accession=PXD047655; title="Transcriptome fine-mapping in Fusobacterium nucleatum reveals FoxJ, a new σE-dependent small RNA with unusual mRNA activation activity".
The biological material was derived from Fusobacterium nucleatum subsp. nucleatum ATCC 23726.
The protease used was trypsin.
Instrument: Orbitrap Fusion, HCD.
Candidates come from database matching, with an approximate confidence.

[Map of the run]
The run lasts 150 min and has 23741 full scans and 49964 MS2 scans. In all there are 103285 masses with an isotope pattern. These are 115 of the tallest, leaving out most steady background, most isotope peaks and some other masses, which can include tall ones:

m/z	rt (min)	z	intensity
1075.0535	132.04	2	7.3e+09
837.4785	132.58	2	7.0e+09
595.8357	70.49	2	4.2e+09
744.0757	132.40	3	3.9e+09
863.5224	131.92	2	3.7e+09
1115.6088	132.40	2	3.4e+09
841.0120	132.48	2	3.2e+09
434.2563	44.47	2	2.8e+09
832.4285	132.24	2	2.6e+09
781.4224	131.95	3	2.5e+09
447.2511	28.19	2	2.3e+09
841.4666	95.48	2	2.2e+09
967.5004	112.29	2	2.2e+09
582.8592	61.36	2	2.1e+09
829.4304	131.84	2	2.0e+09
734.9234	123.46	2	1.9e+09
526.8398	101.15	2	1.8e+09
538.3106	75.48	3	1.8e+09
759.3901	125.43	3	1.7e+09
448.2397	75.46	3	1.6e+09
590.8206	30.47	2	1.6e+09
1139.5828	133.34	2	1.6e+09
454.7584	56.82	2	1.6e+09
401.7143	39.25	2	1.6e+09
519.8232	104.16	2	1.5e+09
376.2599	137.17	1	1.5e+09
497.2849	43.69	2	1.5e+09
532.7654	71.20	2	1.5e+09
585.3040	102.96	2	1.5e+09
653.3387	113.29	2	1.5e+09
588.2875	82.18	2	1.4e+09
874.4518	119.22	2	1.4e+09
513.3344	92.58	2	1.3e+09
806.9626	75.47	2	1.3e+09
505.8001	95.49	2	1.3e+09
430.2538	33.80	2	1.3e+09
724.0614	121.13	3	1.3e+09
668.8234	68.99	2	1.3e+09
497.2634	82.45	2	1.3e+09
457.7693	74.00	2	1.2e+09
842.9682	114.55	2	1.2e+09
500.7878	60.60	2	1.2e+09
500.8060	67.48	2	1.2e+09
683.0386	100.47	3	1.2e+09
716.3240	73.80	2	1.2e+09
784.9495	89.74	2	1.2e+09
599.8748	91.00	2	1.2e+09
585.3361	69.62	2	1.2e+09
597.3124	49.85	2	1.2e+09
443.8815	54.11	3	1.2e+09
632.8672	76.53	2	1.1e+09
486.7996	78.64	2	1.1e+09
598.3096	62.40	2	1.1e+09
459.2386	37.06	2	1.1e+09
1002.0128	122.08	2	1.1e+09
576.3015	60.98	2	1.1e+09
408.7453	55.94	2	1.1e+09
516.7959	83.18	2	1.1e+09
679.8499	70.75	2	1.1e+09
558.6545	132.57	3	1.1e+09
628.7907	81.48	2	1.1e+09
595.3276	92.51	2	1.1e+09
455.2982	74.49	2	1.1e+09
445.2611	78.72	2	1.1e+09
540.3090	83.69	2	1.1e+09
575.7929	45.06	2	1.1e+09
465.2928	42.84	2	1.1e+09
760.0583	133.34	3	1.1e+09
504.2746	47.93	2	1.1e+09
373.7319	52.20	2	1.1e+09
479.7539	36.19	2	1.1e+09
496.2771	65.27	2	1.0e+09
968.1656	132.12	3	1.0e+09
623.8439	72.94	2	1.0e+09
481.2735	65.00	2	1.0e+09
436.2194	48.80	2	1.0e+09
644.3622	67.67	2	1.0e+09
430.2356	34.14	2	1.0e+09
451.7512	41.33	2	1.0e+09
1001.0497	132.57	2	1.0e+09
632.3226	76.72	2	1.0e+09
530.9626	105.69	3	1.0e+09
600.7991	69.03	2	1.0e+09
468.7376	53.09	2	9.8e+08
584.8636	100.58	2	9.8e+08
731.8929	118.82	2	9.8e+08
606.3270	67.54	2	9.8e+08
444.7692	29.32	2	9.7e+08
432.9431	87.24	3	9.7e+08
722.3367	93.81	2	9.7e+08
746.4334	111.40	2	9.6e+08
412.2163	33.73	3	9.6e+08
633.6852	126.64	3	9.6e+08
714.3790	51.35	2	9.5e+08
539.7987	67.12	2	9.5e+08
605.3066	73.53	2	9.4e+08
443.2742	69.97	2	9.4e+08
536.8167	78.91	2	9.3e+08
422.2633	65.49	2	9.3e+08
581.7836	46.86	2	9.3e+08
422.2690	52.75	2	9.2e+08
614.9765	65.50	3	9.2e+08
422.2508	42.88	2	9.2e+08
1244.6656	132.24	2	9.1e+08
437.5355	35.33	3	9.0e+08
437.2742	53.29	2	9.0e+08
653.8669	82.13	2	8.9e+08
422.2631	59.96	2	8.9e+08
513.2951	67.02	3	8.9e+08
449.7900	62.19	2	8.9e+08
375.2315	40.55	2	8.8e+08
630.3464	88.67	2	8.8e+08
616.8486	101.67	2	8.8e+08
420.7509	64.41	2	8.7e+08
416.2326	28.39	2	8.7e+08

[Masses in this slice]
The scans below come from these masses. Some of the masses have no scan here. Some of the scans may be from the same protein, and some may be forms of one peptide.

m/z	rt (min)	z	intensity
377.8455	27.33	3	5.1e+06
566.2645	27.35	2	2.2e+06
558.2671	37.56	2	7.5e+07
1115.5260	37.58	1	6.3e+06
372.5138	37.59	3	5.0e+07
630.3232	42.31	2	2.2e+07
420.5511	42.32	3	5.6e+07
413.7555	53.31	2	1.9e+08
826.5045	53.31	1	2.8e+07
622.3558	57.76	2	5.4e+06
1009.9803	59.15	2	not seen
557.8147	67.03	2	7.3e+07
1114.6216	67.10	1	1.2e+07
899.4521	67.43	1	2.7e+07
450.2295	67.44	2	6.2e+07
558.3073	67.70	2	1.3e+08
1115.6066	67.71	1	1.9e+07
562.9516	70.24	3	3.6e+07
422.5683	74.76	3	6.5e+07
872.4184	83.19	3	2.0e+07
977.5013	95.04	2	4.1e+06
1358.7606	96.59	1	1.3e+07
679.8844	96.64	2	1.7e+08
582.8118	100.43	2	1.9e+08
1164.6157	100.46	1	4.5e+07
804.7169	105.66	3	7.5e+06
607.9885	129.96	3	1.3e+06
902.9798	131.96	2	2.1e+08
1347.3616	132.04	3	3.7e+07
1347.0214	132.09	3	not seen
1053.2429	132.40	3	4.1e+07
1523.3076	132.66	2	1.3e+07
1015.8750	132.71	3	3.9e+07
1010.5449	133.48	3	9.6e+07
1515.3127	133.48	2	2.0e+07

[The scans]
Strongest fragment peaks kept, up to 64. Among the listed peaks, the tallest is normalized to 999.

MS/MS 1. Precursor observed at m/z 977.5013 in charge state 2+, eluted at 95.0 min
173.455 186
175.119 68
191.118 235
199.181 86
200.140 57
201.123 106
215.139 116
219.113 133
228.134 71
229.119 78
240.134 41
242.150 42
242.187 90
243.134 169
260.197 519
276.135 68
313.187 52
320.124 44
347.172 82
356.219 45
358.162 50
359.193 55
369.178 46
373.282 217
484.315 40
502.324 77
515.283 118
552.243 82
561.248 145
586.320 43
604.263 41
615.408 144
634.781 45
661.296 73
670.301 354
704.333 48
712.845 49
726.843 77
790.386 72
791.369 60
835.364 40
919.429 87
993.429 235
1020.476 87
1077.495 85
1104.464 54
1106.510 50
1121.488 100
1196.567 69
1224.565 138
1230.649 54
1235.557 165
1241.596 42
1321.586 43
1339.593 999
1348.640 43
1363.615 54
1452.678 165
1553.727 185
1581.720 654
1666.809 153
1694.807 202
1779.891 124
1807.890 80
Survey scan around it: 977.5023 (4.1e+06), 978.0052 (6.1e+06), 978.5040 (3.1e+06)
Peptide matches:
1. AFQGTERETGFDLELLK (prob. 99%)
Assignments:
a2 191.12
int DL-CO 201.12
int LE-CO 215.14
b2 219.11
int DL 229.12
y2-H2O 242.19
int LE 243.13
y2 260.20
int FQ 276.14
int GFD 320.12
b3 347.17
int LEL 356.22
int DLE 358.16
y3 373.28
y4-H2O 484.32
y4 502.32
y5 615.41
b12-H2O(2+) 661.30
b12(2+) 670.30
b13(2+) 726.84
b7 790.39
b14(2+) 791.37
b8 919.43
b9 1020.48
b10 1077.50
a11 1196.57
b11 1224.57
b12-H2O 1321.59
b12 1339.59
b13 1452.68
a14 1553.73
b14 1581.72
a15 1666.81
b15 1694.81
a16 1779.89
b16 1807.89

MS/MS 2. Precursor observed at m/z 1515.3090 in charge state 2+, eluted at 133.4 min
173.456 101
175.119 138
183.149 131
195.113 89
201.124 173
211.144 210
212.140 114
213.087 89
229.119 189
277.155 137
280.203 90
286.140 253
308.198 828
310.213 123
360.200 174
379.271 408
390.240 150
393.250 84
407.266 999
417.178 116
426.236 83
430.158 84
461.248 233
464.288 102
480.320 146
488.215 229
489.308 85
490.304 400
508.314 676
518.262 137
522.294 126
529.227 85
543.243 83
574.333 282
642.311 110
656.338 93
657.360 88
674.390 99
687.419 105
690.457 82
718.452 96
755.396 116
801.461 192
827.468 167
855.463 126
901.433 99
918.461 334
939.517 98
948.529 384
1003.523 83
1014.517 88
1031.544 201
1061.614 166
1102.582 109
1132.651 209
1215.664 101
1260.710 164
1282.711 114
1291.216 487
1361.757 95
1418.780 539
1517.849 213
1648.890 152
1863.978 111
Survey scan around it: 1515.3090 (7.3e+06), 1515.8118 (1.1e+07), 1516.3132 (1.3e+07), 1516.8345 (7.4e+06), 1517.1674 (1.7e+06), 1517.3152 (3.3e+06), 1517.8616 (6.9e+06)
Peptide matches:
1. DLGYPPLVTPLSQMVGTQAIFNILTGQR (prob. 99%)
Assignments:
y1 175.12
a2 201.12
b2 229.12
b3 286.14
int PPL 308.20
int PLV 310.21
y3 360.20
int PPLV 407.27
int PLSQ 426.24
y4 461.25
int PPLVT 508.31
y5 574.33
y6 687.42
y7 801.46
a8 827.47
b8 855.46
y8 948.53
y9 1061.61
y10 1132.65
y11 1260.71
y24-NH3(2+) 1282.71
y24(2+) 1291.22
y12 1361.76
y13 1418.78
y14 1517.85
y15 1648.89
y17 1863.98

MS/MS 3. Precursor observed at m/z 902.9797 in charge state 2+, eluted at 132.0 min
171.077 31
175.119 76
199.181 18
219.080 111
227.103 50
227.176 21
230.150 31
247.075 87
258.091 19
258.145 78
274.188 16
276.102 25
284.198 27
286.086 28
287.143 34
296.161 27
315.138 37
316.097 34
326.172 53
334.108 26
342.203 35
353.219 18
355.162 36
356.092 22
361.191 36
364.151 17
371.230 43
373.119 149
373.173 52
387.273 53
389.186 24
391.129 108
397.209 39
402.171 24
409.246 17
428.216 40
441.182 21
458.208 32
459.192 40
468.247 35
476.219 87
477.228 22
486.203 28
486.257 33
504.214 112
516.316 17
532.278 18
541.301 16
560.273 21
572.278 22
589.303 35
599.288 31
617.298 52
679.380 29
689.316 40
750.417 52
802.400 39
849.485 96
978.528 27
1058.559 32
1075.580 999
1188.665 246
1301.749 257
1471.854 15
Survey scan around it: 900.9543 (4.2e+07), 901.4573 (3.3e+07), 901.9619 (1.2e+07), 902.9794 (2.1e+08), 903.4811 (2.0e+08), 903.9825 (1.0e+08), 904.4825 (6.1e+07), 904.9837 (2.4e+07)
Peptide matches:
1. DMSGILLPEVAYELVR (prob. 99%)
Assignments:
y1 175.12
int IL-CO 199.18
a2 219.08
int PE 227.10
int IL 227.18
b2 247.08
int MSG-H2O 258.09
int SGI 258.15
y2 274.19
int MSG 276.10
int GIL 284.20
b3-H2O 316.10
int PEV 326.17
b3 334.11
int ELV 342.20
int AYE 364.15
int SGIL 371.23
b4-H2O 373.12
y3 387.27
int MSGI 389.19
b4 391.13
int PEVA 397.21
a5 476.22
b5-H2O 486.20
b5 504.21
y4 516.32
int PEVAY 560.27
a6 589.30
b6-H2O 599.29
b6 617.30
y5 679.38
int PEVAYE 689.32
y6 750.42
y7 849.49
y8 978.53
y9-NH3 1058.56
y9 1075.58
y10 1188.67
y11 1301.75
y13 1471.85

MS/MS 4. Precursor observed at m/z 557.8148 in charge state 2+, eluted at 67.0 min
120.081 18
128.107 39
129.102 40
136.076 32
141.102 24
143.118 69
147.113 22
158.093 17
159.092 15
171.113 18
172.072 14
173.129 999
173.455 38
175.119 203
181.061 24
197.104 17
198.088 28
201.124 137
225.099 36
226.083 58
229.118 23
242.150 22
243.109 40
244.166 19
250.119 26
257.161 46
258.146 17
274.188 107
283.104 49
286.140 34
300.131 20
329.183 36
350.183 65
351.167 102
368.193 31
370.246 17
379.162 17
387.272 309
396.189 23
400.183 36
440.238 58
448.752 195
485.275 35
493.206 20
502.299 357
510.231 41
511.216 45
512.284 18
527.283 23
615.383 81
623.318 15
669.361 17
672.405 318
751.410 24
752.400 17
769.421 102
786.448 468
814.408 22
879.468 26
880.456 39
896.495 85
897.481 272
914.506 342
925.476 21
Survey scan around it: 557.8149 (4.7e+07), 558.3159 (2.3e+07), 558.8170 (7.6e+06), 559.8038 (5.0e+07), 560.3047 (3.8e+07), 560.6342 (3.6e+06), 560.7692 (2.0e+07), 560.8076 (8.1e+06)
Peptide matches:
1. SIQNGIDIVR (prob. 99%)
Assignments:
int GI-CO 143.12
y1-NH3 158.09
int GI 171.11
int NG 172.07
a2 173.13
y1 175.12
b2 201.12
int ID 229.12
int IQ 242.15
int QN 243.11
y2-NH3 257.16
y2 274.19
int GID 286.14
int QNG 300.13
b3 329.18
y3-NH3 370.25
y3 387.27
int NGID 400.18
y8-H2O(2+) 448.75
y4-NH3 485.28
y4 502.30
y5 615.38
y6 672.41
y7-NH3 769.42
y7 786.45
y8-H2O 896.50
y8-NH3 897.48
y8 914.51

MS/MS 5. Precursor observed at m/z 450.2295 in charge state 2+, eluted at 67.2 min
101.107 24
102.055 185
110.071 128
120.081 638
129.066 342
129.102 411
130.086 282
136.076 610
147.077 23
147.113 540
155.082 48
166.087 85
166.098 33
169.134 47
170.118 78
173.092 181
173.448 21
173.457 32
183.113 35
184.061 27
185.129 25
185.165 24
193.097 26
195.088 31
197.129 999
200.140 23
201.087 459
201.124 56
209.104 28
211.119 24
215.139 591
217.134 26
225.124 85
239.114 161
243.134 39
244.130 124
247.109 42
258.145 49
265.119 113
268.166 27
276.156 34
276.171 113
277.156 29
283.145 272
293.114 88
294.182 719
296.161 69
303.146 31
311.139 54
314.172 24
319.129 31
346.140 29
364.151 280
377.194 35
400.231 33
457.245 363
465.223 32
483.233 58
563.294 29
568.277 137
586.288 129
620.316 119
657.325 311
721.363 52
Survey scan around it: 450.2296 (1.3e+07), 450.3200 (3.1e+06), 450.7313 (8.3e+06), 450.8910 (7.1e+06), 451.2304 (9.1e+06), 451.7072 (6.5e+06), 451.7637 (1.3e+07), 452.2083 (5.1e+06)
Peptide matches:
1. EIAEYFK (prob. 99%)
Assignments:
imm. K 101.11
a1 102.06
imm. F 120.08
y1-H2O 129.10
y1-NH3 130.09
imm. Y 136.08
y1 147.11
int AE-CO 173.09
int IA 185.13
int AE 201.09
a2 215.14
b2-H2O 225.12
b2 243.13
int EY-CO 265.12
y2-H2O 276.17
y2-NH3 277.16
int YF-CO 283.15
int EY 293.11
y2 294.18
b3-H2O 296.16
int YF 311.14
b3 314.17
int AEY-H2O 346.14
int AEY 364.15
y6-NH3(2+) 377.19
y3 457.25
y4-H2O 568.28
y4 586.29
y5 657.33

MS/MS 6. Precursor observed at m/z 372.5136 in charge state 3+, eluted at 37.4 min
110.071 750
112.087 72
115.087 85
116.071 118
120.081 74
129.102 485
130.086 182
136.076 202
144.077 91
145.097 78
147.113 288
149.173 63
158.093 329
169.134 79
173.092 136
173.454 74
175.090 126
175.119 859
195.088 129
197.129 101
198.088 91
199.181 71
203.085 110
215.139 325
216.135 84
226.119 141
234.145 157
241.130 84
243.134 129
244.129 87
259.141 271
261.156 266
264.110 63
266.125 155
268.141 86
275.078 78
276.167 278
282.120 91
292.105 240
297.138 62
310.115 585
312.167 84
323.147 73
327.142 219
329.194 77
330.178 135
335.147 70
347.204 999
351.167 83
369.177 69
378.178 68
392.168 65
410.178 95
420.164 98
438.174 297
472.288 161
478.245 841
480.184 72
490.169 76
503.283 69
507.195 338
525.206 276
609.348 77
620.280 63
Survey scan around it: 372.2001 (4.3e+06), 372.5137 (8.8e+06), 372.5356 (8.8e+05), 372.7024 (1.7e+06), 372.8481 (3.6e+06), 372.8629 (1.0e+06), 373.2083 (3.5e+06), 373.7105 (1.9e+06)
Peptide matches:
1. DGHQSLMATR (prob. 99%)
Assignments:
imm. H 110.07
imm. R-NH3 112.09
int AT-CO 145.10
y1-NH3 158.09
int AT 173.09
int MA-CO 175.09
y1 175.12
int GH 195.09
int MA 203.09
y2-NH3 259.14
int HQ 266.13
y2 276.17
a3 282.12
b3-H2O 292.11
b3 310.12
int GHQ 323.15
y3-H2O 329.19
y3-NH3 330.18
y3 347.20
a4 410.18
b4-H2O 420.16
b4 438.17
y4 478.25
b5-H2O 507.20
b5 525.21
b6-H2O 620.28

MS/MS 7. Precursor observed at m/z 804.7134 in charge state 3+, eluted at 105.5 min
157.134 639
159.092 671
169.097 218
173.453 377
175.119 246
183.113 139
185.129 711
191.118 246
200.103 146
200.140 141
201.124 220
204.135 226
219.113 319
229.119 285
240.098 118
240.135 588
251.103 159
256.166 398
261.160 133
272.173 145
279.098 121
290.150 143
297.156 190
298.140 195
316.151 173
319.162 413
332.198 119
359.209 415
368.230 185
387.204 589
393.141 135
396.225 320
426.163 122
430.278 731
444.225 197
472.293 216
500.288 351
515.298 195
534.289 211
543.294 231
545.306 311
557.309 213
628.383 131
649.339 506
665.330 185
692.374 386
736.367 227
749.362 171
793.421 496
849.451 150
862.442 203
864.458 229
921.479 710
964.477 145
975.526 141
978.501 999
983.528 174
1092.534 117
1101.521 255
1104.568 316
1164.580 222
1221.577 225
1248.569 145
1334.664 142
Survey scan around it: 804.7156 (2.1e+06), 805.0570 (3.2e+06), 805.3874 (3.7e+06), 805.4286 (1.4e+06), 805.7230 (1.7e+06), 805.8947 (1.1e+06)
Peptide matches:
1. LDSVGYHSLEM[+15.9949]WGGATFDAALR (prob. 99%)
Assignments:
imm. W 159.09
y1 175.12
a2 201.12
b2 229.12
b3-H2O 298.14
b3 316.15
y4 430.28
y5 545.31
y6 692.37
y7 793.42
y8 864.46
y9 921.48
y10 978.50
b10 1101.52
y11 1164.58
b11 1248.57
Probably mixed in: ALAFAQQADYLEQDLAMSKDGK, 3+, precursor 805.06. Ions: b2 185.13, y2 204.14, b3 256.17, y3 319.16, y5 534.29, y6 665.33, y7 736.37, y8 849.45, y9 964.48, y10 1092.53, y11 1221.58, y12 1334.66

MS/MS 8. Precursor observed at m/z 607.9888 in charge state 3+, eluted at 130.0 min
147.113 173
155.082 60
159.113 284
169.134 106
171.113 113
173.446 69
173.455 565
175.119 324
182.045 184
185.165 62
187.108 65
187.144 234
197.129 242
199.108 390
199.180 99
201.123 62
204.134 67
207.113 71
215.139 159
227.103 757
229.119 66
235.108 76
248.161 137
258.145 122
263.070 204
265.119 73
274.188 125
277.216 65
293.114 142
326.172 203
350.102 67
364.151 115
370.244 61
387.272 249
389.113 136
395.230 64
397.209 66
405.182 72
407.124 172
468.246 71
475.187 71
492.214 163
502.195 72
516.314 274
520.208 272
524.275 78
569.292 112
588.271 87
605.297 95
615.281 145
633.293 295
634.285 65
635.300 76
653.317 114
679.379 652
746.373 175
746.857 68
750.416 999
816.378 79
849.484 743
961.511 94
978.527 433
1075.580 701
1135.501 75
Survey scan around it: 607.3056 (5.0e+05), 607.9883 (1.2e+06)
Peptide matches:
1. DM[+15.9949]SGILLPEVAYELVR selected as M+1 (prob. 99%)
Assignments:
int GI 171.11
y1 175.12
int PE-CO 199.11
int EV-CO 201.12
int AY-CO 207.11
int PE 227.10
int EV 229.12
int AY 235.11
int SGI 258.15
b2 263.07
int YE-CO 265.12
y2 274.19
int YE 293.11
int PEV 326.17
b3 350.10
int AYE 364.15
y3-NH3 370.24
y3 387.27
b4-H2O 389.11
int PEVA 397.21
int M[+15.9949]SGI 405.18
b4 407.12
a5 492.21
b5-H2O 502.20
y4 516.31
b5 520.21
b6-CH4SO 569.29
a6 605.30
b6-H2O 615.28
b6 633.29
y5 679.38
b7 746.37
y6 750.42
y7 849.48
y8 978.53
y9 1075.58

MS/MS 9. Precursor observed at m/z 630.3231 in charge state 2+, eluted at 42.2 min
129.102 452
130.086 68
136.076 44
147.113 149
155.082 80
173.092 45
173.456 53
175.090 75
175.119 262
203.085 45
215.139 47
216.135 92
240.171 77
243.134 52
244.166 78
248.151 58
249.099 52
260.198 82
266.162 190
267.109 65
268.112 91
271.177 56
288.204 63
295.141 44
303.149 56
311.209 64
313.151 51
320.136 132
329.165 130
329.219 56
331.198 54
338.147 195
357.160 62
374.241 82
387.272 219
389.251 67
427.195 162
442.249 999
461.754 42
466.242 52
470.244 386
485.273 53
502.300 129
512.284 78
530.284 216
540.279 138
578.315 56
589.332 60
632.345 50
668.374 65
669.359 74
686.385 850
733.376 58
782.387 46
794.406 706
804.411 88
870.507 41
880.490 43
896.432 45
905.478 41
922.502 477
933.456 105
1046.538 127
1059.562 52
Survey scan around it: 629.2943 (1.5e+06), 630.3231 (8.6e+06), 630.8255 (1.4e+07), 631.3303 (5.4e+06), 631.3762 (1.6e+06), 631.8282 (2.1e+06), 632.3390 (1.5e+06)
Peptide matches:
1. AEHKYEDVLR (prob. 99%)
Assignments:
imm. Y 136.08
a2 173.09
y1 175.12
y2-NH3 271.18
y2 288.20
b3-H2O 320.14
b3 338.15
y3 387.27
y7(2+) 461.75
b4 466.24
y4-NH3 485.27
y4 502.30
y8(2+) 530.28
y6 794.41
y7-NH3 905.48
y7 922.50
y8 1059.56

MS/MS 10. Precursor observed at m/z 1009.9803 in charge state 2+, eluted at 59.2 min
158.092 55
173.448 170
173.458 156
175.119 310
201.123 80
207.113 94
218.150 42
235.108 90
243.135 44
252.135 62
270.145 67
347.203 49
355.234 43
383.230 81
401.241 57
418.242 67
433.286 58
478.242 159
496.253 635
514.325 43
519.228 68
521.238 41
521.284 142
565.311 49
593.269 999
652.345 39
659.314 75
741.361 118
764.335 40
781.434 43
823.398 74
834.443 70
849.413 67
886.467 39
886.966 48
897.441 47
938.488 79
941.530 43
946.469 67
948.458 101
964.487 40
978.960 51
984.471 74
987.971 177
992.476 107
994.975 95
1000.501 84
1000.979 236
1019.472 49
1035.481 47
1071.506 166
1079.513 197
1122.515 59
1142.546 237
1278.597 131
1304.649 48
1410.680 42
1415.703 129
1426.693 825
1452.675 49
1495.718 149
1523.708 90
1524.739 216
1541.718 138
Compared with scan 6, the neutral mass is about 903.43 Da heavier. Shared peaks include scan 6's y1, y3 and y4.
Peptide matches:
1. IMETC[+57.0215]LRDGHQSLMATR (prob. 90%)
Assignments:
y1-NH3 158.09
y1 175.12
y3 347.20
y4 478.24
y14(2+) 823.40
y9 1000.50
p-H2O(2+) 1000.98
b8 1019.47
b13-H2O 1523.71
b13 1541.72

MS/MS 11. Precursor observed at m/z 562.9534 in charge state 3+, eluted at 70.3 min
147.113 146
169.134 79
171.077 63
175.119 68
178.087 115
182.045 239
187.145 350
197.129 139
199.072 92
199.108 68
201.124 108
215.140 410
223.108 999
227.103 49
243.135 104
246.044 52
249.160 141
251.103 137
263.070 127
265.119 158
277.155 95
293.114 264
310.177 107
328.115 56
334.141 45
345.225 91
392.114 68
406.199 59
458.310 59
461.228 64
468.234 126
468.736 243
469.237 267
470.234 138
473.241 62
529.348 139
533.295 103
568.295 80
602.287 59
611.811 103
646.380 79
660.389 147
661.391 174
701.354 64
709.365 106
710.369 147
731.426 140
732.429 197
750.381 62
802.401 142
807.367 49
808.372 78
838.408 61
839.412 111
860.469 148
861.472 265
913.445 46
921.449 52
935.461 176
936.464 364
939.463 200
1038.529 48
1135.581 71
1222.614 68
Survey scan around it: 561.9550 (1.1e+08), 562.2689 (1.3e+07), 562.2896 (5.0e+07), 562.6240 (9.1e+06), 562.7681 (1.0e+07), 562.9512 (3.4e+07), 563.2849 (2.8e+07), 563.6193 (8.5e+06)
Peptide matches:
1. SYTISPVHTVEYYK (prob. 99%)
Assignments:
y1 147.11
a2 223.11
b2 251.10
y2 310.18
b3-H2O 334.14
y7-H2O(2+) 461.23
y7(2+) 470.23
y3 473.24
y9(2+) 568.30
y4 602.29
y10(2+) 611.81
y5 701.35
y12-NH3(2+) 710.37
y6 802.40
y7-H2O 921.45
y7 939.46
y8 1038.53
y9 1135.58
y10 1222.61

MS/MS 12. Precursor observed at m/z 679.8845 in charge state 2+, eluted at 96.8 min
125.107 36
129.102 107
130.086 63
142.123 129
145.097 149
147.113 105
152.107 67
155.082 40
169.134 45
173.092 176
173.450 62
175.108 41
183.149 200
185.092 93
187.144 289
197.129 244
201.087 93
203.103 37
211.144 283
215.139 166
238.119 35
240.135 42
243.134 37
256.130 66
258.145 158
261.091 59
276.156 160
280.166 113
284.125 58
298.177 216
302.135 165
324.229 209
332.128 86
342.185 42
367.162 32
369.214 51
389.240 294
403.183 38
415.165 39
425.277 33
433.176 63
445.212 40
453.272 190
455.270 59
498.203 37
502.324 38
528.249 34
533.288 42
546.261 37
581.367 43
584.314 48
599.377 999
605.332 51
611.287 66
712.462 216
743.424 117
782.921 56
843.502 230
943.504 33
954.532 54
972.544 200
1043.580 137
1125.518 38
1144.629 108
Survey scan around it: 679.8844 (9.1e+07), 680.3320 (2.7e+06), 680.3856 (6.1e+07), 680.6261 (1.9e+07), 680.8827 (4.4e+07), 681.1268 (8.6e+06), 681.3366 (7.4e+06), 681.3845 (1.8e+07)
Peptide matches:
1. LTTAEMLPIIEK (prob. 99%)
Assignments:
y1-H2O 129.10
y1-NH3 130.09
int TA-CO 145.10
y1 147.11
int TA-H2O 155.08
int TA 173.09
int TT-CO 175.11
int LP-CO 183.15
int TT-H2O 185.09
a2 187.14
b2-H2O 197.13
int AE 201.09
int TT 203.10
int LP 211.14
b2 215.14
int IE 243.13
y2-H2O 258.15
int EM 261.09
y2 276.16
int TAE-H2O 284.13
b3-H2O 298.18
int TAE 302.14
int LPI 324.23
int AEM 332.13
int MLP 342.19
b4-H2O 369.21
y3 389.24
int TTAE 403.18
int TAEM 433.18
int AEML 445.21
int PIIE 453.27
int MLPI 455.27
y4 502.32
y5-H2O 581.37
y5 599.38
y6 712.46
y7 843.50
y8-H2O 954.53
y8 972.54
y9 1043.58
y10 1144.63

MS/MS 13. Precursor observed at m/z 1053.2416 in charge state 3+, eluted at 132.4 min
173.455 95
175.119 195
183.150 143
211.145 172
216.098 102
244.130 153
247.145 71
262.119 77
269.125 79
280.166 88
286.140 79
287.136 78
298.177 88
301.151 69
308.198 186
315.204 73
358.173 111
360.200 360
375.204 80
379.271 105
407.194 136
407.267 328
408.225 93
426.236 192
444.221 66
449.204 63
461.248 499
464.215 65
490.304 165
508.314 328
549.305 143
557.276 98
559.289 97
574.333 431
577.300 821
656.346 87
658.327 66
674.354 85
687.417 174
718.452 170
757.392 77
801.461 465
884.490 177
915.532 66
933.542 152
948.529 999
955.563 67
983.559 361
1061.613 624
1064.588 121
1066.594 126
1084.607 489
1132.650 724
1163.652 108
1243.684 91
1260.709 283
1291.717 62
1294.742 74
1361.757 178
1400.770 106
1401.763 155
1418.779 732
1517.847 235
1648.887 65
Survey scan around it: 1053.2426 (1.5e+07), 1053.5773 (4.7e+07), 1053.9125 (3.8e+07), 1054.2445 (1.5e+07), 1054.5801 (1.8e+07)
Against scan 2, the neutral mass is about 128.10 Da heavier. Recurring here: scan 2's y8, y9, y10, y11, y12, y13, y14 and y15. Shifted by that mass: that scan's b8 to 983.56 (b9 here).
Peptide matches:
1. KDLGYPPLVTPLSQMVGTQAIFNILTGQR (prob. 99%)
Assignments:
y1 175.12
int PL-CO 183.15
int PL 211.15
int SQ 216.10
b2 244.13
int FN 262.12
int GTQ-H2O 269.13
int VTP-H2O 280.17
int DLG 286.14
int GTQ 287.14
int VTP 298.18
int TQA 301.15
int PPL 308.20
int GTQA 358.17
y3 360.20
int IFN 375.20
int PPLV 407.27
int PLSQ 426.24
y4-NH3 444.22
int DLGY 449.20
y4 461.25
int PPLVT 508.31
a5 549.31
int PLSQM 557.28
b5-H2O 559.29
y5 574.33
b5 577.30
b6-H2O 656.35
b6 674.35
y6 687.42
y7 801.46
b8 884.49
y8 948.53
a9 955.56
b9 983.56
y9 1061.61
b10-H2O 1066.59
b10 1084.61
y10 1132.65
b11-H2O 1163.65
y11-NH3 1243.68
y11 1260.71
b12 1294.74
y12 1361.76
y13-H2O 1400.77
y13-NH3 1401.76
y13 1418.78
y14 1517.85
y15 1648.89

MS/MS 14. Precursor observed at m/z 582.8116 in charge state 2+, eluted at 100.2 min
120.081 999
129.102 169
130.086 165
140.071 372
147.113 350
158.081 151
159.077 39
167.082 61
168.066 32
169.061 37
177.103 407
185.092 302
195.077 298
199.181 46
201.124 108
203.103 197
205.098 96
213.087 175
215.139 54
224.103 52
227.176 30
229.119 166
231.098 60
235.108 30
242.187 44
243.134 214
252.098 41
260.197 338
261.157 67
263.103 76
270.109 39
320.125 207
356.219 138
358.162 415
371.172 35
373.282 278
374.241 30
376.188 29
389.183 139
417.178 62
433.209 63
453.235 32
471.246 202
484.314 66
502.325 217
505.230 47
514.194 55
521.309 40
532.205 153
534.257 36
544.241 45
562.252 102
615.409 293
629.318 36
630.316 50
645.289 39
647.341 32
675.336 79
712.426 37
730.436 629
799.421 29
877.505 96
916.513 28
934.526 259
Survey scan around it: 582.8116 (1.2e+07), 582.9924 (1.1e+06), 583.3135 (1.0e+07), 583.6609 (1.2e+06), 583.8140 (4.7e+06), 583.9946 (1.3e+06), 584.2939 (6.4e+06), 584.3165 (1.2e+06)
Relative to scan 1, the neutral mass is about 789.38 Da lighter. Recurring here: scan 1's y2, y3, y4 and y5. Shifted by that mass: that scan's b9 to 231.10 (b2 here).
Peptide matches:
1. ETGFDLELLK (prob. 99%)
Assignments:
imm. F 120.08
y1-H2O 129.10
y1-NH3 130.09
y1 147.11
int TG 159.08
int GF-CO 177.10
int LL-CO 199.18
int DL-CO 201.12
a2 203.10
int GF 205.10
b2-H2O 213.09
int LE-CO 215.14
int LL 227.18
int DL 229.12
b2 231.10
int FD-CO 235.11
y2-H2O 242.19
int LE 243.13
y2 260.20
int FD 263.10
b3-H2O 270.11
int GFD 320.13
int LEL 356.22
int DLE 358.16
y3 373.28
int FDL 376.19
b4-H2O 417.18
int GFDL 433.21
int DLEL 471.25
y4-H2O 484.31
y4 502.33
int FDLE 505.23
b5-H2O 532.21
y5 615.41
b6-H2O 645.29
y6-H2O 712.43
y6 730.44
y7 877.51
y8-H2O 916.51
y8 934.53

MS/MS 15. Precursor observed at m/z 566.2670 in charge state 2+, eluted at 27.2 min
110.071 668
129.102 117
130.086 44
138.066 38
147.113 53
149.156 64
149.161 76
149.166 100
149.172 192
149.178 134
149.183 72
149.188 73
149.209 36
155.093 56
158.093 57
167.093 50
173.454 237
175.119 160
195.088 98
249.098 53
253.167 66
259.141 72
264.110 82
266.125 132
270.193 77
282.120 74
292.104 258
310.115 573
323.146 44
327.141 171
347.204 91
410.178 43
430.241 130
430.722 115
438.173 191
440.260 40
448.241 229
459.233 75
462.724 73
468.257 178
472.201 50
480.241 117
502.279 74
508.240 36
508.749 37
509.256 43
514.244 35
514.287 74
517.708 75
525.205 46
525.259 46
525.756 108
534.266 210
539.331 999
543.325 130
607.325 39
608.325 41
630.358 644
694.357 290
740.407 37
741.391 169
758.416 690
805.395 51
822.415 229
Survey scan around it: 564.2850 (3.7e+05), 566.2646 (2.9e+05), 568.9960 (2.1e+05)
Relative to scan 6, the neutral mass is about 16.00 Da heavier. Recurring here: scan 6's b3, b4, b5, y1 and y3.
Peptide matches:
1. DGHQSLM[+15.9949]ATR (prob. 99%)
Assignments:
imm. H 110.07
y1-NH3 158.09
y1 175.12
y2-NH3 259.14
a3 282.12
b3-H2O 292.10
b3 310.12
int GHQ 323.15
y3 347.20
a4 410.18
y4-CH4SO 430.24
b4 438.17
y8-CH4SO(2+) 448.24
y8(2+) 480.24
y9(2+) 508.75
y9(2+) M+1 509.26
b5 525.21
p-CH4SO(2+) 534.27
y5-CH4SO 543.33
y5 607.33
y6-CH4SO 630.36
y6 694.36
y7-CH4SO 758.42
y7-NH3 805.40
y7 822.42

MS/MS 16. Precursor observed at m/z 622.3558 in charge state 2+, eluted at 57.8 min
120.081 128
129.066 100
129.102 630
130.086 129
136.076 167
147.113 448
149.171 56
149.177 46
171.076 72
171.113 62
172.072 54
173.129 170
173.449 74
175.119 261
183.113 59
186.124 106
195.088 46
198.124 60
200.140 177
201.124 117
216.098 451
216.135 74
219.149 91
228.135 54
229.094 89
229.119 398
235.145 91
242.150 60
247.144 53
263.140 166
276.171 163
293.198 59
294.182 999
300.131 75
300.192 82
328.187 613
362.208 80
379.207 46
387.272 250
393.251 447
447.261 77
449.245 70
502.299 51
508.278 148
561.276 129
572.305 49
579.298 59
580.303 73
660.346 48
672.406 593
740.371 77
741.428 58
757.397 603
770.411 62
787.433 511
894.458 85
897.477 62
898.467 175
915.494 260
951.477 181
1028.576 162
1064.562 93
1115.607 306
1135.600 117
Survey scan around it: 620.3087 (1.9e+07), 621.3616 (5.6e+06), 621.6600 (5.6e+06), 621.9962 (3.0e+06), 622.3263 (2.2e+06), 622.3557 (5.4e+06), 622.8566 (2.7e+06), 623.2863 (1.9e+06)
Against scan 4, this peptide measures about 129.08 Da heavier. The peaks in common include scan 4's y1, y3, y4 and y6.
Peptide matches:
1. KSIQN[+0.9840]GIDIVR (prob. 99%)
Assignments:
y1 175.12
b2-H2O 198.12
b2 216.14
int DIV 328.19
y3 387.27
y8-H2O(2+) 449.25
y4 502.30
b5 572.31
y6 672.41
y7-NH3 770.41
y7 787.43
y8-H2O 897.48
y8-NH3 898.47
y8 915.49
y9 1028.58
y10 1115.61

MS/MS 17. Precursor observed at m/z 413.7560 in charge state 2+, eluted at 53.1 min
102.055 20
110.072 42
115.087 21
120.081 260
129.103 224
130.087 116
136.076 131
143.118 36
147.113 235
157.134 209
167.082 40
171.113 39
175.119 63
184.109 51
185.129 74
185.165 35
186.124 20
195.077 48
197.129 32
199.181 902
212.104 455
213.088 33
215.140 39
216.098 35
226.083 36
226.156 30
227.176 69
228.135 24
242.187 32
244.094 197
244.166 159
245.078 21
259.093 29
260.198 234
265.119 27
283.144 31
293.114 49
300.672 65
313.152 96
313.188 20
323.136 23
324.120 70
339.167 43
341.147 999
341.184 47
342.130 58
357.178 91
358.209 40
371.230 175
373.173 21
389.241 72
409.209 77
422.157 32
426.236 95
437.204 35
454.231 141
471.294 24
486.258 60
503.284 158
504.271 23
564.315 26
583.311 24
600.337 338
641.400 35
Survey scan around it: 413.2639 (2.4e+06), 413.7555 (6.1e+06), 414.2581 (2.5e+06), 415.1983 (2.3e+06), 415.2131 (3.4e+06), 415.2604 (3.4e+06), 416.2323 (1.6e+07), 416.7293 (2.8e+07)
Peptide matches:
1. LIPNEIK (prob. 95%)
Assignments:
imm. E 102.06
y1-H2O 129.10
y1-NH3 130.09
y1 147.11
a2 199.18
b2 227.18
y2-H2O 242.19
y2 260.20
y5(2+) 300.67
int PNE-H2O 323.14
int NEI-H2O 339.17
int PNE 341.15
int NEI 357.18
y3-H2O 371.23
y3 389.24
int IPNE 454.23
y4-NH3 486.26
y4 503.28
y5-NH3 583.31
y5 600.34

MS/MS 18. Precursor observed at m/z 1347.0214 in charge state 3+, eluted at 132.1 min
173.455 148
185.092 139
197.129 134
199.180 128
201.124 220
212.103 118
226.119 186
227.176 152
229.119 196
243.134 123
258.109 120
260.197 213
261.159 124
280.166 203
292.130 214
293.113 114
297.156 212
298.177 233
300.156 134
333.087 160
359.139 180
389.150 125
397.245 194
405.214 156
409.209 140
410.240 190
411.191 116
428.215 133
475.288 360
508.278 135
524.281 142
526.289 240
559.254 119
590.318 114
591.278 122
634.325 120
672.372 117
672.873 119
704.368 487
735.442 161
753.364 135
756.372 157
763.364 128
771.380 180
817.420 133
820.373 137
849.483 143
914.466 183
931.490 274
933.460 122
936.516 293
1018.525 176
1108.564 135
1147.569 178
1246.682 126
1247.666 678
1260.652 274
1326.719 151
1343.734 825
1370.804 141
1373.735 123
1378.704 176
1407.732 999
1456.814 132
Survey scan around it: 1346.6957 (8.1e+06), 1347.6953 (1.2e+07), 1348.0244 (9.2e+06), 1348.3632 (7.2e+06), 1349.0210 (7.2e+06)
Peptide matches:
1. YLQEGILNPQALMTEPSIVEYQLPGGM[+15.9949]LSNFLSQLK selected as M+1 (prob. 40%)
2. YLQEGILNPQALMTEPSIVEYQ[+0.9840]LPGGM[+15.9949]LSNFLSQLK (prob. 25%)
3. YLQEGILNPQ[+0.9840]ALMTEPSIVEYQLPGGM[+15.9949]LSNFLSQLK (prob. 20%)
A deamidated peptide is hard to tell from a heavier isotope of the unmodified one.
Assignments for the leading candidate:
int PGG 212.10
y2 260.20
int PSI-H2O 280.17
int PQA 297.16
int PSI 298.18
int EGI 300.16
int PGGM[+15.9949] 359.14
int PSIV 397.25
b3 405.21
int PQAL 410.24
int LQEG 428.22
y4 475.29
int PSIVE 526.29
int PGGM[+15.9949]LS 559.25
b5 591.28
b6 704.37
y6 735.44
y7 849.48
b8-NH3 914.47
b8 931.49
y8 936.52
y12-CH4SO 1246.68
y13-CH4SO 1343.73
y13 1407.73
y14-CH4SO 1456.81

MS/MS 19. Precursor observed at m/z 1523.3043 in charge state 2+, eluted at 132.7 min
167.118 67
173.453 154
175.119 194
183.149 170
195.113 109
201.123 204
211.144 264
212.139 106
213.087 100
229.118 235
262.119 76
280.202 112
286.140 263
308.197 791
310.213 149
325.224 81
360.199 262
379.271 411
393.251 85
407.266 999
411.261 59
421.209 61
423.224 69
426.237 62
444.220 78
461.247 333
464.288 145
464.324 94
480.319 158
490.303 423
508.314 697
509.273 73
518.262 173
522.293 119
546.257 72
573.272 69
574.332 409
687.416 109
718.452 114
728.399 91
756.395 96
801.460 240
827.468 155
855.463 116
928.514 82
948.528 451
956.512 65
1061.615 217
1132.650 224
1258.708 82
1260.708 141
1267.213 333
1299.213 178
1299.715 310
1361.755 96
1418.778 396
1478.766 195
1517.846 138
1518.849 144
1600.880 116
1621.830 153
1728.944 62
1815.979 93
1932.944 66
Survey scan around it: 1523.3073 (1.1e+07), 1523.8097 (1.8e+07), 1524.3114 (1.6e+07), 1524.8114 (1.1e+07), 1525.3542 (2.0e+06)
Compared with scan 2, the neutral mass is about 15.99 Da heavier. Recurring here: that scan's y7, y8, y9, y10, y11, y12, y13 and y14. Moved by the same mass, divided by the ion's charge: that scan's y24(2+) to 1299.21.
Peptide matches:
1. DLGYPPLVTPLSQM[+15.9949]VGTQAIFNILTGQR (prob. 99%)
Assignments:
y1 175.12
a2 201.12
b2 229.12
b3 286.14
int PPL 308.20
int PLV 310.21
y3 360.20
int PPLV 407.27
int PLVT 411.26
int PLSQ 426.24
y4-NH3 444.22
y4 461.25
int PPLVT 508.31
a5 518.26
b5 546.26
int PLSQM[+15.9949] 573.27
y5 574.33
y6 687.42
a7 728.40
b7 756.40
y7 801.46
a8 827.47
b8 855.46
a9 928.51
y8 948.53
b9 956.51
y9 1061.62
y10 1132.65
y11 1260.71
y24-CH4SO(2+) 1267.21
y24(2+) 1299.21
y24(2+) M+1 1299.72
y12 1361.76
y13 1418.78
y14 1517.85
y14 M+1 1518.85
y15-CH4SO 1600.88
y16-CH4SO 1728.94
y17-CH4SO 1815.98

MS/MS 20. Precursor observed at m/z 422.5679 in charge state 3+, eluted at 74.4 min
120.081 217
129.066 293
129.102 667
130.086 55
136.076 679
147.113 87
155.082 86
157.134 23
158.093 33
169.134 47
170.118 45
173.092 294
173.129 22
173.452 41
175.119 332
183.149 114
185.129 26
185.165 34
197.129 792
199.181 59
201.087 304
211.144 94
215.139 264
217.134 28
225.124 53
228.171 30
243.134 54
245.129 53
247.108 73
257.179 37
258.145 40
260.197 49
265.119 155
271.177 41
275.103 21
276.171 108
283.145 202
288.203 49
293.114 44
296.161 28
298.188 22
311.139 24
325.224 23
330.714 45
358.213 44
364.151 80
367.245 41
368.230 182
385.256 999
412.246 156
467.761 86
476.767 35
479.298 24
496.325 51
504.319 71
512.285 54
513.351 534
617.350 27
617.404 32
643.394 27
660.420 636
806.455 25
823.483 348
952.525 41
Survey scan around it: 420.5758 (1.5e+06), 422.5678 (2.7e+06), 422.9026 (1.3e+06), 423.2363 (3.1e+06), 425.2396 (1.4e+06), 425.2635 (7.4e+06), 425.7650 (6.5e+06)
Compared with scan 5, this peptide measures about 366.24 Da heavier. Shared peaks include scan 5's b2. Moved by the same mass: that scan's y1 to 513.35 (y4 here), y2 to 660.42 (y5 here), y3 to 823.48 (y6 here), y4 to 952.53 (y7 here).
Peptide matches:
1. EIAEYFKPIR (prob. 99%)
Assignments:
imm. F 120.08
imm. Y 136.08
int IA-CO 157.13
y1-NH3 158.09
int AE-CO 173.09
y1 175.12
int PI-CO 183.15
int IA 185.13
int AE 201.09
int PI 211.14
a2 215.14
b2-H2O 225.12
b2 243.13
y4(2+) 257.18
int EY-CO 265.12
y2-NH3 271.18
int EY-H2O 275.10
int FK 276.17
int YF-CO 283.15
y2 288.20
int EY 293.11
b3-H2O 296.16
int YF 311.14
y5(2+) 330.71
int AEY 364.15
y3-H2O 367.25
y3-NH3 368.23
y3 385.26
y6(2+) 412.25
y7-H2O(2+) 467.76
y7(2+) 476.77
y4-NH3 496.33
y8(2+) 512.29
y4 513.35
y5-NH3 643.39
y5 660.42
y6-NH3 806.46
y6 823.48
y7 952.53

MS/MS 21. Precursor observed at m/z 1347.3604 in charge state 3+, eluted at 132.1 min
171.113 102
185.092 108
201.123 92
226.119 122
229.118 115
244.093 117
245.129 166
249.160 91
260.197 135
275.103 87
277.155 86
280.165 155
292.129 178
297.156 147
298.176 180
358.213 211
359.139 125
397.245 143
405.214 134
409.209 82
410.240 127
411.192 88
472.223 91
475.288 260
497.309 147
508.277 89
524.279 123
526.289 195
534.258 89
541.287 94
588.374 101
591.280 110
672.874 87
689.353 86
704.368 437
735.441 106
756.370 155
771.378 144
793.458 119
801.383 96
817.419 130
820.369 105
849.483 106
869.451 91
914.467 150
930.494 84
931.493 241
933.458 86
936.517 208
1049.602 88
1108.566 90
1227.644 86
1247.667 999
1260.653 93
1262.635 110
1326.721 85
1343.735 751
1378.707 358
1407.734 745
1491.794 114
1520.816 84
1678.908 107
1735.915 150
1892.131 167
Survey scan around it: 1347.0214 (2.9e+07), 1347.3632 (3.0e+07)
Peptide matches:
1. YLQEGILNPQALMTEPSIVEYQLPGGM[+15.9949]LSNFLSQLK selected as M+2 (prob. 85%)
Assignments:
a2 249.16
y2 260.20
b2 277.16
int PSI-H2O 280.17
int PQA 297.16
int PSI 298.18
int PGGM[+15.9949] 359.14
int PSIV 397.25
b3 405.21
int PQAL 410.24
int PGGM[+15.9949]L 472.22
y4 475.29
int PSIVE 526.29
b4 534.26
y5 588.37
b5 591.28
int PSIVEY 689.35
b6 704.37
y6 735.44
y7 849.48
b8-NH3 914.47
b8 931.49
y8 936.52
y9 1049.60
b11 1227.64
y13-CH4SO 1343.74
y13 1407.73
y14 1520.82

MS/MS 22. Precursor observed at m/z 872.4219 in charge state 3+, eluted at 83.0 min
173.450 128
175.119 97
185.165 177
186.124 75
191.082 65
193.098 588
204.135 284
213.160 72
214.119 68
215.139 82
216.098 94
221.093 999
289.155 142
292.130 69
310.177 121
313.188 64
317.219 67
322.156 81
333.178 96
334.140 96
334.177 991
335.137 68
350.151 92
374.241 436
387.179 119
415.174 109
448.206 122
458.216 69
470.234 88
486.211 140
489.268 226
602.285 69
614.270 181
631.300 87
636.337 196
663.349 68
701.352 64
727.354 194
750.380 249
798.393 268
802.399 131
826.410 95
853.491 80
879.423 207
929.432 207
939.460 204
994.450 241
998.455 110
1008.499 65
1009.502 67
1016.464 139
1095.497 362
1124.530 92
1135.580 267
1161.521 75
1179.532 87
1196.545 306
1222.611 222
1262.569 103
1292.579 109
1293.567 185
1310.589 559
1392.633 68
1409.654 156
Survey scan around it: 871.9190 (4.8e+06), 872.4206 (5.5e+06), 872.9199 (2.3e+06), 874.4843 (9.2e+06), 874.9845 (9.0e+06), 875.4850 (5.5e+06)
Against scan 11, this peptide measures about 928.41 Da heavier. Recurring here: that scan's y2, y4, y5, y6, y7, y7(2+), y9 and y10. Moved by the same mass: scan 11's b2 to 1179.53 (b11 here).
Peptide matches:
1. YGGHAQLAMSYTISPVHTVEYYK (prob. 99%)
Assignments:
a2 193.10
b2 221.09
y2 310.18
int AQL 313.19
a4 387.18
b4 415.17
a5 458.22
y7(2+) 470.23
b5 486.21
y4 602.29
b6 614.27
int PVHTVE 663.35
y5 701.35
b7 727.35
b8 798.39
y6 802.40
b9 929.43
y7 939.46
b10-H2O 998.46
b10 1016.46
y9 1135.58
b11-H2O 1161.52
b11 1179.53
y10 1222.61
b12-H2O 1262.57
Probably mixed in: GYLVNTTDENFDGLGK, 2+, precursor 871.92. Ions: y2 204.14, y3 317.22, b3 334.18, y4 374.24, y5 489.27, y6 636.34, y7 750.38, y8 879.42, y9 994.45, y10 1095.50, y11 1196.55, y12 1310.59, y13 1409.65

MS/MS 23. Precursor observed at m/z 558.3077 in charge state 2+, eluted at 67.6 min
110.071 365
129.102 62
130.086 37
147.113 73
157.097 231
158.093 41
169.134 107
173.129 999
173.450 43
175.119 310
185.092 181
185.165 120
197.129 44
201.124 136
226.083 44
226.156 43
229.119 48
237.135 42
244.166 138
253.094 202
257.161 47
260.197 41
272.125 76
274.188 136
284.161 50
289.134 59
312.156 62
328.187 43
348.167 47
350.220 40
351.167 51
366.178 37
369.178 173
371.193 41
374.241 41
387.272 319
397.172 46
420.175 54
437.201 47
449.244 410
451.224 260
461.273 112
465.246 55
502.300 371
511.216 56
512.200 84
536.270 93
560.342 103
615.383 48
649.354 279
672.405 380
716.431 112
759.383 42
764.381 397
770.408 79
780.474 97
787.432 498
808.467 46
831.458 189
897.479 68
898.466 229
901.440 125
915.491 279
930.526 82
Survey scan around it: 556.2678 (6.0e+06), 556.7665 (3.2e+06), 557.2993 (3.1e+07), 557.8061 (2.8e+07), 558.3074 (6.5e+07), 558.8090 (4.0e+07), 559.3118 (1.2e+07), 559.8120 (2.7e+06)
Relative to scan 4, the neutral mass is about 0.99 Da heavier. The peaks in common include scan 4's b2, y1, y2, y3, y4, y5 and y6. Moved by the same mass: scan 4's y7 to 787.43, y8 to 915.49.
Peptide matches:
1. SIQN[+0.9840]GIDIVR (prob. 99%)
Assignments:
y1-NH3 158.09
a2 173.13
y1 175.12
b2 201.12
int ID 229.12
y2-NH3 257.16
y2 274.19
b3-NH3 312.16
int DIV 328.19
y3 387.27
y8-H2O(2+) 449.24
y4 502.30
y5 615.38
y6 672.41
y7-NH3 770.41
y7 787.43
y8-H2O 897.48
y8-NH3 898.47
y8 915.49

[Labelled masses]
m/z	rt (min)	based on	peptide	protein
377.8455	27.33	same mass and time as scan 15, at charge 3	DGHQSLM[+15.9949]ATR	oadA
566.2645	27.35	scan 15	DGHQSLM[+15.9949]ATR	oadA
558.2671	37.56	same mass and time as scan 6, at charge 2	DGHQSLMATR	oadA
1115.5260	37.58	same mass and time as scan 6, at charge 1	DGHQSLMATR	oadA
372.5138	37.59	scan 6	DGHQSLMATR	oadA
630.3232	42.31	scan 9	AEHKYEDVLR	oadA
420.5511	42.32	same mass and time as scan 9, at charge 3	AEHKYEDVLR	oadA
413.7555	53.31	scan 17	LIPNEIK	oadA
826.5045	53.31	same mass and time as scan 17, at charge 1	LIPNEIK	oadA
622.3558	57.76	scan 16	KSIQN[+0.9840]GIDIVR	oadA
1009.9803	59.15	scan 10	IMETC[+57.0215]LRDGHQSLMATR	oadA
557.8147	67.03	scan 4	SIQNGIDIVR	oadA
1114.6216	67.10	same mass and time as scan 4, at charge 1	SIQNGIDIVR	oadA
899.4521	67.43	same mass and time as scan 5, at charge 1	EIAEYFK	oadA
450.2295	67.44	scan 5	EIAEYFK	oadA
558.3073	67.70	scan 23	SIQN[+0.9840]GIDIVR	oadA
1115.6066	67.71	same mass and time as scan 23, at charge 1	SIQN[+0.9840]GIDIVR	oadA
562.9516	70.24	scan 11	SYTISPVHTVEYYK	oadA
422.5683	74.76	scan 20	EIAEYFKPIR	oadA
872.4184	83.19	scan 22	YGGHAQLAMSYTISPVHTVEYYK	oadA
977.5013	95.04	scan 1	AFQGTERETGFDLELLK	oadA
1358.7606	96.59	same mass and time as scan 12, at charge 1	LTTAEMLPIIEK	oadA
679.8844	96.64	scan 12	LTTAEMLPIIEK	oadA
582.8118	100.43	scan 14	ETGFDLELLK	oadA
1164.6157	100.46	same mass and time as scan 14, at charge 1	ETGFDLELLK	oadA
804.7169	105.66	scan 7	LDSVGYHSLEM[+15.9949]WGGATFDAALR	oadA
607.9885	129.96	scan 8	DM[+15.9949]SGILLPEVAYELVR selected as M+1	oadA
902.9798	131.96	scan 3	DMSGILLPEVAYELVR	oadA
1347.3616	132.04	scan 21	YLQEGILNPQALMTEPSIVEYQLPGGM[+15.9949]LSNFLSQLK selected as M+2	oadA
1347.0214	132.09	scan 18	YLQEGILNPQALMTEPSIVEYQLPGGM[+15.9949]LSNFLSQLK selected as M+1 (uncertain)	oadA
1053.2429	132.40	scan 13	KDLGYPPLVTPLSQMVGTQAIFNILTGQR	oadA
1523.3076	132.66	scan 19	DLGYPPLVTPLSQM[+15.9949]VGTQAIFNILTGQR	oadA
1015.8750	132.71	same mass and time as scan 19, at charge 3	DLGYPPLVTPLSQM[+15.9949]VGTQAIFNILTGQR	oadA
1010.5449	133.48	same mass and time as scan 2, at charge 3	DLGYPPLVTPLSQMVGTQAIFNILTGQR	oadA
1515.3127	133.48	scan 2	DLGYPPLVTPLSQMVGTQAIFNILTGQR	oadA

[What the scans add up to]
- Scans 1, 2, 3, 4, 5, 6, 7, 8, 9, 10, 11, 12, 13, 14, 15, 16, 17, 18, 19, 20, 21, 22 and 23: 18 peptides of HMGL-like protein (oadA, D5RB19). These scans cover residues 6-56, 104-114, 135-157, 175-190, 248-274, 277-312, 316-325, 332-360 and 363-369 of its 448 residues.